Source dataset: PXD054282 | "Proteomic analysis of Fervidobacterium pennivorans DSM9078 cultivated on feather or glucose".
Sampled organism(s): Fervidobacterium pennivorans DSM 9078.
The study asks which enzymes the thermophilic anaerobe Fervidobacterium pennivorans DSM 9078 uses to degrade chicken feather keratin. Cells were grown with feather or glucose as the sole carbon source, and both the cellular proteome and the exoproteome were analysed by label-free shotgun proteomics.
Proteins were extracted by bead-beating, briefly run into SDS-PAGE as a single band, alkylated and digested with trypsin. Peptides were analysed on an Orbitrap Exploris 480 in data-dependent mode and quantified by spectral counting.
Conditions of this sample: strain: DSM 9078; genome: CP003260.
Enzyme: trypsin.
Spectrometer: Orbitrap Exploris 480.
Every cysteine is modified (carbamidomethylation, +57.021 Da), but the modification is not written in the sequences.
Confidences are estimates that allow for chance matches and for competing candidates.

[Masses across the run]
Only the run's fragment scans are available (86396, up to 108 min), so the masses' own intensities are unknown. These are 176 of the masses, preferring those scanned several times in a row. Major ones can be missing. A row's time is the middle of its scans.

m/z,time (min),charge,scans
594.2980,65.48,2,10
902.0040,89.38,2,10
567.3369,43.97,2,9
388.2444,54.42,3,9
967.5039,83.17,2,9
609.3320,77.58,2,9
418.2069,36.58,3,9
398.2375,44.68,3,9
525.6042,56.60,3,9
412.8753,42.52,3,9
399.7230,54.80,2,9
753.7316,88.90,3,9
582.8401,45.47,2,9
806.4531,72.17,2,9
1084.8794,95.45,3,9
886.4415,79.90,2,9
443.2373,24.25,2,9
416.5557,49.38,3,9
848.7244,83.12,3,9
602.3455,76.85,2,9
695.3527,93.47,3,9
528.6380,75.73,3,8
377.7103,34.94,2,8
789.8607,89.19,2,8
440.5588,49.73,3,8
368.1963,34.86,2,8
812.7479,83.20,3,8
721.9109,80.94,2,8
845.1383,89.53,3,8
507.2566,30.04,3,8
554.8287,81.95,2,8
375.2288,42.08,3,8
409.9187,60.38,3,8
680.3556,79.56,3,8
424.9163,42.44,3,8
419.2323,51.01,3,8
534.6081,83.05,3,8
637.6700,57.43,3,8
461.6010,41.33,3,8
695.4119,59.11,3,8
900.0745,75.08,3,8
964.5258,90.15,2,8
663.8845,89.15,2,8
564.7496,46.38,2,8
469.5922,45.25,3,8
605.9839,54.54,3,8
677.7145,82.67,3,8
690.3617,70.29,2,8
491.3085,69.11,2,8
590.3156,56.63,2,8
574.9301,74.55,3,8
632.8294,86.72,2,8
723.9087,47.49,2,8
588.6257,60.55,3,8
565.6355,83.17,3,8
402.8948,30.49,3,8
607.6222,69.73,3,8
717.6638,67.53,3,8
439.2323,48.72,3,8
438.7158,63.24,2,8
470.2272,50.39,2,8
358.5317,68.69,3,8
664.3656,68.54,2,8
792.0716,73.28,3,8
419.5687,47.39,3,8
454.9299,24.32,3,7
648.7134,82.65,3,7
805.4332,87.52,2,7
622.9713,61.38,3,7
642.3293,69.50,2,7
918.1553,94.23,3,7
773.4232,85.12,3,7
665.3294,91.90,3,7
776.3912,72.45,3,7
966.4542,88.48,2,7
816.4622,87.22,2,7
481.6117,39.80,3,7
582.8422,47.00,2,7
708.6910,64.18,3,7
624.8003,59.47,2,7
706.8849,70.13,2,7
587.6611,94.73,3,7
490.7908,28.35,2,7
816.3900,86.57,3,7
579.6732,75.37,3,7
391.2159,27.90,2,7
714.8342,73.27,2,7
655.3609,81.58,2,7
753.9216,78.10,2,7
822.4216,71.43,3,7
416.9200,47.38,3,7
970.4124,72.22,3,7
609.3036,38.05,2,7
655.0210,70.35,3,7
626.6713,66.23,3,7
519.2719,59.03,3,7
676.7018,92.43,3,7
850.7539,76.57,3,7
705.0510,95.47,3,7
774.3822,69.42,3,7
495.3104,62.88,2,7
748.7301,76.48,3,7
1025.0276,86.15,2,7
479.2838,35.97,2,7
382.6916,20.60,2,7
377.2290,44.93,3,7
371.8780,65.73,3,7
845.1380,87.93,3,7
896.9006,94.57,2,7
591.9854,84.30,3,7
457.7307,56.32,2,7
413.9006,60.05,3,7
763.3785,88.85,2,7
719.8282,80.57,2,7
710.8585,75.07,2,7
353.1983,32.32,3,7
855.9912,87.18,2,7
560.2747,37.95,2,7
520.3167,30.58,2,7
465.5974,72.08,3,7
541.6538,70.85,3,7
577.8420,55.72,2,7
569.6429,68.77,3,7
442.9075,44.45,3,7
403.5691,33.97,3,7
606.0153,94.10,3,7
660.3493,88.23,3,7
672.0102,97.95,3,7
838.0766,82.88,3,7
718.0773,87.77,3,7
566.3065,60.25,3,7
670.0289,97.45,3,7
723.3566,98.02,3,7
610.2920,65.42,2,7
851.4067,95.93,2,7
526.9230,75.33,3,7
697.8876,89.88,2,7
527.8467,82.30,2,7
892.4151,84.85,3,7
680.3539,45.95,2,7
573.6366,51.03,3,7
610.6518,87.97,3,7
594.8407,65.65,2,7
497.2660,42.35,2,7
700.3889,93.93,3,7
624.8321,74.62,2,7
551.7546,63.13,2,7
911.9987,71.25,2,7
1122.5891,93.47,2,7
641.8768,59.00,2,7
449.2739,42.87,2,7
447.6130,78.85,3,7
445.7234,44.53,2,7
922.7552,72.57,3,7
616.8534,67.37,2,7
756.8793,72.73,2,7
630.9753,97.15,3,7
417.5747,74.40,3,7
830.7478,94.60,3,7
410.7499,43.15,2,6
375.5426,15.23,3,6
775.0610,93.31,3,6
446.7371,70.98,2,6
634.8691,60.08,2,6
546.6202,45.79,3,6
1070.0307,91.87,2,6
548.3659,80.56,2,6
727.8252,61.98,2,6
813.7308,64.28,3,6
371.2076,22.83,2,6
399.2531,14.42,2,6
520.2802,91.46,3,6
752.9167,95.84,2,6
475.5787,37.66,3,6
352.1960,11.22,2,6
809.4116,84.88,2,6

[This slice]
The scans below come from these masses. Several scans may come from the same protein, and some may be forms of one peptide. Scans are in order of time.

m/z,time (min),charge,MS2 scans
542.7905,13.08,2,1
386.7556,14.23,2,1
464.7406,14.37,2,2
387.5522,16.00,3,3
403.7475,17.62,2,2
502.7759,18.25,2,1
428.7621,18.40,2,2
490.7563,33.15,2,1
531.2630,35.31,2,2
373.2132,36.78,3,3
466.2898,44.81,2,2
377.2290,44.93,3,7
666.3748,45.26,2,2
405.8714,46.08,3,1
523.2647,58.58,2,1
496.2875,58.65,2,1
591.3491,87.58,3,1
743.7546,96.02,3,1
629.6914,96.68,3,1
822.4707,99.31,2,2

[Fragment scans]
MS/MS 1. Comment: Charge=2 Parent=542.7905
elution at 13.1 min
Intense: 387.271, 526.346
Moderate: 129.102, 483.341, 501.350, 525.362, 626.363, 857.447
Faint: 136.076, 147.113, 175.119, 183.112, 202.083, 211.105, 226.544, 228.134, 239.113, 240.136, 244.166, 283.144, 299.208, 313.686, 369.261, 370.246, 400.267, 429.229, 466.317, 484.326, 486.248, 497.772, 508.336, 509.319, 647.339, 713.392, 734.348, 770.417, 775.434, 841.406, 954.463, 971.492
Fragment matches: 175.119 y1 +R, 400.267 y3 +PK, 626.363 y5 +PE, 313.686 y5++, 713.392 y6 +S, 770.417 y7 +G, 857.447 y8 +S, 429.229 y8++, 971.492 y9 +N, 486.248 y9++, 228.134 b2 +IN, 954.463 y9-NH3, 211.105 b2-NH3
Peptide: INSGSPEPKR - 0.99

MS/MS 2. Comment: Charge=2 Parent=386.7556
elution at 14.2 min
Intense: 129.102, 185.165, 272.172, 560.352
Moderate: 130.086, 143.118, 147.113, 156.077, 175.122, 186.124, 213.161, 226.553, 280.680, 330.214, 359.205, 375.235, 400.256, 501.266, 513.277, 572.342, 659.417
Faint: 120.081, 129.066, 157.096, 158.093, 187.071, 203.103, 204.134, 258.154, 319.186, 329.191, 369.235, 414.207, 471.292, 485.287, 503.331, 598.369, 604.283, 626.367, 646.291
Fragment matches: 175.122 y1 +R, 375.235 y3 +VT, 503.331 y4 +K, 560.352 y5 +G, 280.680 y5++, 659.417 y6 +V, 330.214 y6++, 213.161 b2 +IV, 158.093 y1-NH3, 258.154 y2-H2O, 185.165 a2
Peptide: IVGKVTR - 0.99

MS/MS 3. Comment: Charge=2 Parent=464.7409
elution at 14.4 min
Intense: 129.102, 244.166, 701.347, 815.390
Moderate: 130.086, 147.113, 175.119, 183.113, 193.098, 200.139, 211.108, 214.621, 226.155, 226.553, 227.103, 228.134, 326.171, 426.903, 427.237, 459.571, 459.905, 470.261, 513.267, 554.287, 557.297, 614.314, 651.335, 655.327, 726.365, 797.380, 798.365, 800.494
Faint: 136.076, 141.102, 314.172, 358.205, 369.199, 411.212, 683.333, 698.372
Against scan 1, this peptide measures about 156.10 Da lighter. The peaks in common include that scan's b2. Moved by the same mass: scan 1's y3 to 244.166 (y2 here), y5 to 470.261 (y4 here), y6 to 557.297 (y5 here), y7 to 614.314 (y6 here), y8 to 701.347 (y7 here).
Fragment matches: 147.113 y1 +K, 244.166 y2 +P, 470.261 y4 +PE, 557.297 y5 +S, 614.314 y6 +G, 701.347 y7 +S, 815.390 y8 +N, 228.134 b2 +IN, 129.102 y1-H2O, 130.086 y1-NH3, 226.155 y2-H2O, 683.333 y7-H2O, 797.380 y8-H2O, 798.365 y8-NH3, 211.108 b2-NH3, 200.139 a2, 227.103 int. PE
Peptide: INSGSPEPK - 0.99

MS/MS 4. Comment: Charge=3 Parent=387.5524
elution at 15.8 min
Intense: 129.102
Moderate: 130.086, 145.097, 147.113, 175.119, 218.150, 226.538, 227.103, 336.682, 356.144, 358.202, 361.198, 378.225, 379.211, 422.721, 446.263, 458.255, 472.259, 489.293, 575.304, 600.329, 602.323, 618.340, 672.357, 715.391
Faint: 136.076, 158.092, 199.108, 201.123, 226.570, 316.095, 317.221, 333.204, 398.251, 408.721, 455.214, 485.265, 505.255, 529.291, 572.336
Fragment matches: 147.113 y1 +K, 218.150 y2 +A, 317.221 y3 +V, 446.263 y4 +E, 575.304 y5 +E, 672.357 y6 +P, 336.682 y6++, 361.198 b3 +RFG, 489.293 b4 +K, 715.391 b6 +PE, 358.202 b6++, 422.721 b7++ +E, 472.259 b8++ +V, 129.102 y1-H2O, 130.086 y1-NH3, 201.123 y2-NH3, 333.204 a3, 199.108 int. PE-CO, 227.103 int. PE, 356.144 int. PEE, 455.214 int. PEEV
Peptide: RFGKPEEVAK - 0.99

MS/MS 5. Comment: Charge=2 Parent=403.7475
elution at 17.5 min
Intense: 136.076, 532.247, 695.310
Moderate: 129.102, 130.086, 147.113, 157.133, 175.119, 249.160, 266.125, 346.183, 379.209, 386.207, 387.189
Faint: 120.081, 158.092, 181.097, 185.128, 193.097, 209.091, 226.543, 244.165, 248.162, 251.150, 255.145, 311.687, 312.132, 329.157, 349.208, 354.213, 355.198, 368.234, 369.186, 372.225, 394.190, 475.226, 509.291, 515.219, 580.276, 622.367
Fragment matches: 147.113 y1 +K, 244.165 y2 +P, 372.225 y3 +Q, 255.145 y4++ +H, 622.367 y5 +I, 311.687 y5++, 185.128 b2 +AL, 129.102 y1-H2O, 130.086 y1-NH3, 354.213 y3-H2O, 355.198 y3-NH3, 157.133 a2
Peptide: ALIHQPK - 0.99

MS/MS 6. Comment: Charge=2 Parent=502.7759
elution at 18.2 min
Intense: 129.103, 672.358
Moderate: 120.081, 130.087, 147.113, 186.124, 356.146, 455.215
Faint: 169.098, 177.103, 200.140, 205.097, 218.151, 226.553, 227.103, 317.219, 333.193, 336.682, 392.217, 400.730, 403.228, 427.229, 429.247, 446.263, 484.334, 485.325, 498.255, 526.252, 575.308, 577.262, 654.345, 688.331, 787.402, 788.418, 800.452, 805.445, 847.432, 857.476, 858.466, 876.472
Against scan 4, this peptide measures about 156.10 Da lighter. Recurring here: that scan's y1, y2, y3, y4, y5, y6 and y6++. Moved by the same mass: that scan's b3 to 205.097 (b2 here), b4 to 333.193 (b3 here).
Fragment matches: 147.113 y1 +K, 218.151 y2 +A, 317.219 y3 +V, 446.263 y4 +E, 575.308 y5 +E, 672.358 y6 +P, 336.682 y6++, 800.452 y7 +K, 400.730 y7++, 857.476 y8 +G, 205.097 b2 +FG, 333.193 b3 +K, 688.331 b6 +PEE, 787.402 b7 +V, 129.103 y1-H2O, 130.087 y1-NH3, 200.140 y2-H2O, 654.345 y6-H2O, 392.217 y7-NH3++, 177.103 a2, 186.124 int. GK, 227.103 int. PE, 356.146 int. PEE, 455.215 int. PEEV, 526.252 int. PEEVA, 120.081 imm F
Peptide: FGKPEEVAK - 0.99

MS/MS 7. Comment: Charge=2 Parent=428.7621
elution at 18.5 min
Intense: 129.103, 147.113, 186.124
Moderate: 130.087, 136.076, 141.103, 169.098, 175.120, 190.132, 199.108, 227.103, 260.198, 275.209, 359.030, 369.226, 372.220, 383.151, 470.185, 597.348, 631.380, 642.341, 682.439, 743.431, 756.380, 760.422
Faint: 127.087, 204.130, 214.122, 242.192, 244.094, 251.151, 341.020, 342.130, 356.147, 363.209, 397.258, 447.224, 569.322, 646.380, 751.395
Fragment matches: 147.113 y1 +K, 275.209 y2 +K, 646.380 y5 +EEI, 743.431 y6 +P, 372.220 y6++, 129.103 y1-H2O, 130.087 y1-NH3, 356.147 int. PEE
Peptide: LPEEIKK - 0.35; or IPEELKK - 0.35; or something unlisted - 0.30

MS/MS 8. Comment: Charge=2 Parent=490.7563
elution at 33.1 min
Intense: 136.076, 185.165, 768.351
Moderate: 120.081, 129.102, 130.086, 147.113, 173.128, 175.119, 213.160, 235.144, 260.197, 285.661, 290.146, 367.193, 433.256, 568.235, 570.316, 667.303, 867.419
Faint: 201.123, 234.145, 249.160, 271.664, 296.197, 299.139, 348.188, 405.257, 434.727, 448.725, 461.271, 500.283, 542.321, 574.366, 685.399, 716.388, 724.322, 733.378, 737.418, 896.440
Fragment matches: 175.119 y1 +R, 290.146 y2 +D, 568.235 y4 +YD, 667.303 y5 +V, 768.351 y6 +T, 867.419 y7 +V, 213.160 b2 +IV, 296.197 b3-H2O, 185.165 a2, 173.128 int. VT-CO, 201.123 int. VT, 136.076 imm Y
Peptide: IVTVYDDR - 0.99

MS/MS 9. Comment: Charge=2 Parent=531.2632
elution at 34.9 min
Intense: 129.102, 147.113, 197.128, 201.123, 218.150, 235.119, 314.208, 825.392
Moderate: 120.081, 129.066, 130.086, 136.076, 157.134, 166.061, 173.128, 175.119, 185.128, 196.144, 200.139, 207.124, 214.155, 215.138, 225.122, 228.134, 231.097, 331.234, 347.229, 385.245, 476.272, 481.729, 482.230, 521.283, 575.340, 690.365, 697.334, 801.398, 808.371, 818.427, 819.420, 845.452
Fragment matches: no ion series assigned
Peptide: unknown

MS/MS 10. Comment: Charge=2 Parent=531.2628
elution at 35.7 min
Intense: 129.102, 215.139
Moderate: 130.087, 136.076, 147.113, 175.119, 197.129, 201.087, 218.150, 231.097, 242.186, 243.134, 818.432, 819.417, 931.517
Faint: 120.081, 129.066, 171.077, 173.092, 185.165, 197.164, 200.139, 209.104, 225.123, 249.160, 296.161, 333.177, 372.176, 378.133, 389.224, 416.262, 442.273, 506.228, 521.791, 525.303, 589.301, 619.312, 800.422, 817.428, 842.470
Fragment matches: 231.097 y2 +PD, 378.133 y3 +M(ox), 506.228 y4 +K, 619.312 y5 +L, 243.134 b2 +EI, 225.123 b2-H2O, 296.161 b3-H2O, 215.139 a2, 389.224 int. LKM(ox)
Peptide: EIAELKM(ox)PD - 0.90

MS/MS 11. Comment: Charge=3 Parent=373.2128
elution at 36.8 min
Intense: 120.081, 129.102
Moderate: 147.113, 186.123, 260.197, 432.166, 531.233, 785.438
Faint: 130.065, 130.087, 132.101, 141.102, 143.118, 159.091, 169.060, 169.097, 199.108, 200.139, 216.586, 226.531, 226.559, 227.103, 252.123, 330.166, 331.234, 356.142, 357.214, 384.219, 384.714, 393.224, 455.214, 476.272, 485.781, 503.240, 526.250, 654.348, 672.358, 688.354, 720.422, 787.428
Against scan 6, the neutral mass is about 113.08 Da heavier. Moved by the same mass, divided by the ion's charge: scan 6's y1 to 260.197 (y2 here), y2 to 331.234 (y3 here), y6 to 785.438 (y7 here), y6++ to 393.224 (y7++ here).
Fragment matches: 132.101 y1 +L, 260.197 y2 +K, 331.234 y3 +A, 785.438 y7, 393.224 y7++, 485.781 y9++ +GK, 384.219 y7-H2O++, 384.714 y7-NH3++, 186.123 int. GK, 199.108 int. PE-CO, 200.139 int. AK, 227.103 int. PE, 356.142 int. PEE, 455.214 int. PEEV, 526.250 int. PEEVA, 654.348 int. PEEVAK, 120.081 imm F
Peptide: FGKPEEVAKL - 0.99

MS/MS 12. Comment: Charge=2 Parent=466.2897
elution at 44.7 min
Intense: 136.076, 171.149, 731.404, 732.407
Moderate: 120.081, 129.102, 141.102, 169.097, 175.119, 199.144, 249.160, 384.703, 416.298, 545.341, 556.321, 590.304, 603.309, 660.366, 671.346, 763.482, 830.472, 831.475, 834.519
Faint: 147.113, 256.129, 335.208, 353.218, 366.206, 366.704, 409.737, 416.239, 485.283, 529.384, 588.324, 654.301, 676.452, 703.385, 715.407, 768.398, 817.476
Fragment matches: 175.119 y1 +R, 416.298 y3 +LK, 529.384 y4 +L, 676.452 y5 +F, 763.482 y6 +S, 834.519 y7 +A, 169.097 b2 +PA, 256.129 b3 +S, 141.102 a2, 120.081 imm F
Peptide: PASFLLKR - 0.99

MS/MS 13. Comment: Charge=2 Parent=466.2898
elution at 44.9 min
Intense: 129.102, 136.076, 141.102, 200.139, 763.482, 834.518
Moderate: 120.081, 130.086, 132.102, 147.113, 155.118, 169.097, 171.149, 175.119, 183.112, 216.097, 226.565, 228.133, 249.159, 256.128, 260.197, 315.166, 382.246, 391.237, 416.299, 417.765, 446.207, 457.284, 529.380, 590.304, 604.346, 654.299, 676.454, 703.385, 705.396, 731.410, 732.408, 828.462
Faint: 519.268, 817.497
The same precursor as scan 12 and at about the same time. Recurring here: scan 12's b2, b3, y1, y3, y4, y5, y6 and y7.
Fragment matches: 175.119 y1 +R, 416.299 y3 +LK, 529.380 y4 +L, 676.454 y5 +F, 763.482 y6 +S, 382.246 y6++, 834.518 y7 +A, 417.765 y7++, 169.097 b2 +PA, 256.128 b3 +S, 817.497 y7-NH3, 141.102 a2, 228.133 a3, 457.284 precursor-H2O++, 120.081 imm F
Peptide: PASFLLKR - 0.99

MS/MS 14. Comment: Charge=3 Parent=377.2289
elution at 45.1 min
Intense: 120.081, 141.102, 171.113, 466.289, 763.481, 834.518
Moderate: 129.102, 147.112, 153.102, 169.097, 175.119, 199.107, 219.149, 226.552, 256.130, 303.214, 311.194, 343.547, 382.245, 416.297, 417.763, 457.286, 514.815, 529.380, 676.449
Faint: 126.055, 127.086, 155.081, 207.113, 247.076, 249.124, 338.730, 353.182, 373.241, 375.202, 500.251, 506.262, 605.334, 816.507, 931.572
Against scan 13, the neutral mass is about 198.10 Da heavier. Recurring here: that scan's y1, y3, y4, y5, y6, y6++, y7 and y7++.
Fragment matches: 175.119 y1 +R, 303.214 y2 +K, 416.297 y3 +L, 529.380 y4 +L, 676.449 y5 +F, 338.730 y5++, 763.481 y6 +S, 382.245 y6++, 834.518 y7 +A, 417.763 y7++, 931.572 y8 +P, 466.289 y8++, 311.194 y8+++, 514.815 y9++ +P, 343.547 y9+++, 199.107 b2 +TP, 373.241 y6-H2O++, 816.507 y7-H2O, 457.286 y8-H2O++, 171.113 a2, 141.102 int. PA-CO, 169.097 int. PA, 256.130 int. PAS, 353.182 int. PPAS, 500.251 int. PPASF, 120.081 imm F
Peptide: TPPASFLLKR - 0.99

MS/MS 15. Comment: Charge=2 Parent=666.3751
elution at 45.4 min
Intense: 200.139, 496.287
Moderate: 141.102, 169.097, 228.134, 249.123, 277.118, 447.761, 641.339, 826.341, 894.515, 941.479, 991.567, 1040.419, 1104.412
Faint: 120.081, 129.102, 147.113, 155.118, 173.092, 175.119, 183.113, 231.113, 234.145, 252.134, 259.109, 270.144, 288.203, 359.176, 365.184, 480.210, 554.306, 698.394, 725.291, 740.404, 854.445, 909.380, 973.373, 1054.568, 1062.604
Fragment matches: 175.119 y1 +R, 698.394 y7, 894.515 y9 +PV, 447.761 y9++, 991.567 y10 +P, 496.287 y10++, 1062.604 y11 +A, 173.092 b2 +AT, 270.144 b3 +P, 252.134 b3-H2O
Peptide: ATPAPPVGPALGQR - 0.90
Apparently also in the isolation window: NIMM(ox)TNMDMSK (2+, m/z 666.28): 147.113 y1, 228.134 b2, 234.145 y2, 359.176 b3, 365.184 y3, 480.210 y4, 725.291 y6, 826.341 y7, 973.373 y8, 1104.412 y9

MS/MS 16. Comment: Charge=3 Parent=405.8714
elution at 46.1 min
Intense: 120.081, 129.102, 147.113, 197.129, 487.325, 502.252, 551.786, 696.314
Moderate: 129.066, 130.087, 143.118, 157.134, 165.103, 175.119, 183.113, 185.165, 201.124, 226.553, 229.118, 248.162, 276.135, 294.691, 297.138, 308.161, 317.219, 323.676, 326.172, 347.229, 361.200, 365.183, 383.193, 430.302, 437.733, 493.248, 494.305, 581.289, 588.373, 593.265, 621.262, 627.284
Fragment matches: 147.113 y1 +K, 248.162 y2 +T, 347.229 y3 +V, 494.305 y4 +F, 621.262 b5, 129.102 y1-H2O, 130.087 y1-NH3, 593.265 a5, 120.081 imm F
Peptide: DDRSFTFVTK - 0.99

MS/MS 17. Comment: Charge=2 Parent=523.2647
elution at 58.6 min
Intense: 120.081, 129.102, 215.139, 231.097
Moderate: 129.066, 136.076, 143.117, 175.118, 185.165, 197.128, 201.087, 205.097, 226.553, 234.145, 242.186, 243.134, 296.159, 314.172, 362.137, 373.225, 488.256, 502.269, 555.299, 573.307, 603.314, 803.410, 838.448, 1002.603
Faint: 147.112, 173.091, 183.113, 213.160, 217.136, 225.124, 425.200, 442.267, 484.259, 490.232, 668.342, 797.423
Compared with scan 10, the neutral mass is about 16.00 Da lighter. Recurring here: that scan's b2 and y2. Moved by the same mass: scan 10's y3 to 362.137, y4 to 490.232, y5 to 603.314.
Fragment matches: 231.097 y2 +PD, 362.137 y3 +M, 490.232 y4 +K, 603.314 y5 +L, 243.134 b2 +EI, 314.172 b3 +A, 225.124 b2-H2O, 296.159 b3-H2O, 425.200 b4-H2O, 797.423 b7-H2O, 215.139 a2, 373.225 int. LKM, 442.267 int. AELK, 502.269 int. ELKM
Peptide: EIAELKMPD - 0.99

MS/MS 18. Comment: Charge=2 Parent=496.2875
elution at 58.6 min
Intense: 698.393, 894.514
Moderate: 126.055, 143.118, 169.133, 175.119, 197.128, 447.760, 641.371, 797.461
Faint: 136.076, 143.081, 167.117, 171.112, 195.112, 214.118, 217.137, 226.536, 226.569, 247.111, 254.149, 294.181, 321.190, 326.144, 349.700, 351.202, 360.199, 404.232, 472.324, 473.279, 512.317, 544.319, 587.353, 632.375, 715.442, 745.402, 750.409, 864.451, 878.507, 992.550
Compared with scan 15, this peptide measures about 340.18 Da lighter. The peaks in common include scan 15's y1, y7, y9 and y9++.
Fragment matches: 175.119 y1 +R, 360.199 y3 +GQ, 473.279 y4 +L, 544.319 y5 +A, 641.371 y6 +P, 321.190 y6++, 698.393 y7 +G, 349.700 y7++, 797.461 y8 +V, 894.514 y9 +P, 447.760 y9++, 195.112 b2 +PP, 294.181 b3 +V, 351.202 b4 +G, 632.375 b7 +PAL, 167.117 a2, 143.118 int. LG-CO, 169.133 int. PV-CO, 171.112 int. LG, 197.128 int. PV, 254.149 int. PVG
Peptide: PPVGPALGQR - 0.99

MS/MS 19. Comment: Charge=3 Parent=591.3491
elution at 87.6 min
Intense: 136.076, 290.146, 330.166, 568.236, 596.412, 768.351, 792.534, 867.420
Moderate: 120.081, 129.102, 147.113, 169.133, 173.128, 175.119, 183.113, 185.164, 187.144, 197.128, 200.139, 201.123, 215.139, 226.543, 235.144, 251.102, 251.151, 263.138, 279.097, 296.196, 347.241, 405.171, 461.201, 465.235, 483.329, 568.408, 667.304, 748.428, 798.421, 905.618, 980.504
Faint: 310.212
Relative to scan 8, the neutral mass is about 791.53 Da heavier. The peaks in common include that scan's y1, y2, y4, y5, y6 and y7.
Fragment matches: 175.119 y1 +R, 290.146 y2 +D, 405.171 y3 +D, 568.236 y4 +Y, 667.304 y5 +V, 768.351 y6 +T, 867.420 y7 +V, 980.504 y8 +I, 200.139 b2 +KA, 483.329 b5 +GLL, 596.412 b6 +I, 792.534 b8 +PV, 905.618 b9 +I, 183.113 b2-NH3, 120.081 b3-H2O++, 169.133 int. PV-CO, 173.128 int. VT-CO, 197.128 int. PV, 201.123 int. VT, 235.144 int. VY-CO, 251.102 int. YD-CO, 263.138 int. VY, 279.097 int. YD, 310.212 int. IPV, 136.076 imm Y
Peptide: KAGLLIPVIVTVYDDR - 0.99

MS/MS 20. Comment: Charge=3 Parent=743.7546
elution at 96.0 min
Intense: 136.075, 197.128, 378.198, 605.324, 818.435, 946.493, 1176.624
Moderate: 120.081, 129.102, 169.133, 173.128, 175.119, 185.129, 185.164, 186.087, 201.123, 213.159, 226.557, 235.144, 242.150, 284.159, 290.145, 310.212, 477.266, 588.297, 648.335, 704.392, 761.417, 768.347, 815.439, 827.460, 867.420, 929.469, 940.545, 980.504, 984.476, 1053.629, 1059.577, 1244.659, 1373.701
Against scan 19, this peptide measures about 457.22 Da heavier. The peaks in common include that scan's y1, y2, y6, y7 and y8. Moved by the same mass: scan 19's b5 to 940.545 (b10 here), b6 to 1053.629 (b11 here).
Fragment matches: 175.119 y1 +R, 290.145 y2 +D, 768.347 y6, 867.420 y7 +V, 980.504 y8 +I, 1176.624 y10 +PV, 827.460 b9, 940.545 b10 +L, 1053.629 b11 +I, 242.150 int. AGL, 310.212 int. IPV, 136.075 imm Y
Peptide: AVTADKAGLLIPVIVTVYDDR - 0.90

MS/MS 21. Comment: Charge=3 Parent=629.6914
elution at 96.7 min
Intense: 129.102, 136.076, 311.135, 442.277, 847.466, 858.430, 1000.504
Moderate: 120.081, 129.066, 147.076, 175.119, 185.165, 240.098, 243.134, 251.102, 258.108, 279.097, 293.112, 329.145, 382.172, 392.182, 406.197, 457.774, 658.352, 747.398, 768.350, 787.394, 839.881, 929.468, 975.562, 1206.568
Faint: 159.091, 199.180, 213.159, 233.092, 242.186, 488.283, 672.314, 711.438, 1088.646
Fragment matches: 175.119 y1 +R, 768.350 y6, 711.438 b7, 136.076 imm Y
Peptide: DKAGLLIPVIVTVYDDR - 0.35; or something unlisted - 0.65

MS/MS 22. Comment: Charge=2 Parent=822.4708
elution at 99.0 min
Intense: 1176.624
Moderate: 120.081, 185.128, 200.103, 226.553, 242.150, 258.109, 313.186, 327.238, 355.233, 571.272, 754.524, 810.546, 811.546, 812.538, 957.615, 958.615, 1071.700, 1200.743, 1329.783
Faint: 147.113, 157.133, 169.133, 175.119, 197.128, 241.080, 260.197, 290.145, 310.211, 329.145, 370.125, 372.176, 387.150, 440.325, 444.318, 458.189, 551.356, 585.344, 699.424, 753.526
Relative to scan 19, this peptide measures about 128.10 Da lighter. The peaks in common include scan 19's y1 and y2. Moved by the same mass: that scan's b5 to 355.233 (b4 here).
Fragment matches: 175.119 y1 +R, 290.145 y2 +D, 1176.624 y10, 242.150 b3 +AGL, 355.233 b4 +L, 327.238 a4, 310.211 int. IPV
Peptide: AGLLIPVIVTVYDDR - 0.90
Apparently also in the isolation window: IAQEEIFGPVLAIIK (2+, m/z 820.98): 147.113 y1, 185.128 b2, 260.197 y2, 313.186 b3, 444.318 y4, 571.272 b5, 753.526 y7, 810.546 y8, 957.615 y9

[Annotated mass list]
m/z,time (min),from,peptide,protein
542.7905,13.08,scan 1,INSGSPEPKR,rplK
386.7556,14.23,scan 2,IVGKVTR,rplK
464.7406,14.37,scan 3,INSGSPEPK,rplK
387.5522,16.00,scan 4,RFGKPEEVAK,Ketoreductase domain-containing protein (H9UBV5)
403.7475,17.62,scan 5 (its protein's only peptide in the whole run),ALIHQPK,"ABC-type multidrug transport system, ATPase component (H9UBB1) (rests on one peptide)"
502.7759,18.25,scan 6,FGKPEEVAK,Ketoreductase domain-containing protein (H9UBV5)
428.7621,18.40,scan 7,LPEEIKK (only a guess),"Ketoreductase domain-containing protein (H9UBV5), if the peptide is right"
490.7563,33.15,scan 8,IVTVYDDR,rplK
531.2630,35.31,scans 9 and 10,EIAELKM(ox)PD,rplK
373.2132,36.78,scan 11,FGKPEEVAKL,Ketoreductase domain-containing protein (H9UBV5)
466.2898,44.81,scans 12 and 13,PASFLLKR,rplK
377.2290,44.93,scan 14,TPPASFLLKR,rplK
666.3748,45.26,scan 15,ATPAPPVGPALGQR,rplK
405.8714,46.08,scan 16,DDRSFTFVTK,rplK
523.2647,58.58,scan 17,EIAELKMPD,rplK
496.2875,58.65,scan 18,PPVGPALGQR,rplK
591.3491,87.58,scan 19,KAGLLIPVIVTVYDDR,rplK
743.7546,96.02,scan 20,AVTADKAGLLIPVIVTVYDDR,rplK
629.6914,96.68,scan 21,DKAGLLIPVIVTVYDDR (only a guess),"rplK, if the peptide is right"
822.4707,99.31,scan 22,AGLLIPVIVTVYDDR,rplK

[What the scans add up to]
- Scans 1, 2, 3, 8, 10, 12, 13, 14, 15, 16, 17, 18, 19, 20 and 22: 13 peptides of Large ribosomal subunit protein uL11 (rplK, H9UCM7). These scans cover residues 18-31, 44-81, 85-94, 96-102 and 107-115 of its 141 residues. Scan 21 may belong here too.
- Scans 4, 6 and 11: 3 peptides of Ketoreductase domain-containing protein (Ferpe_0886, H9UBV5). These scans cover residues 204-214 of its 238 residues. Scan 7 may belong here too.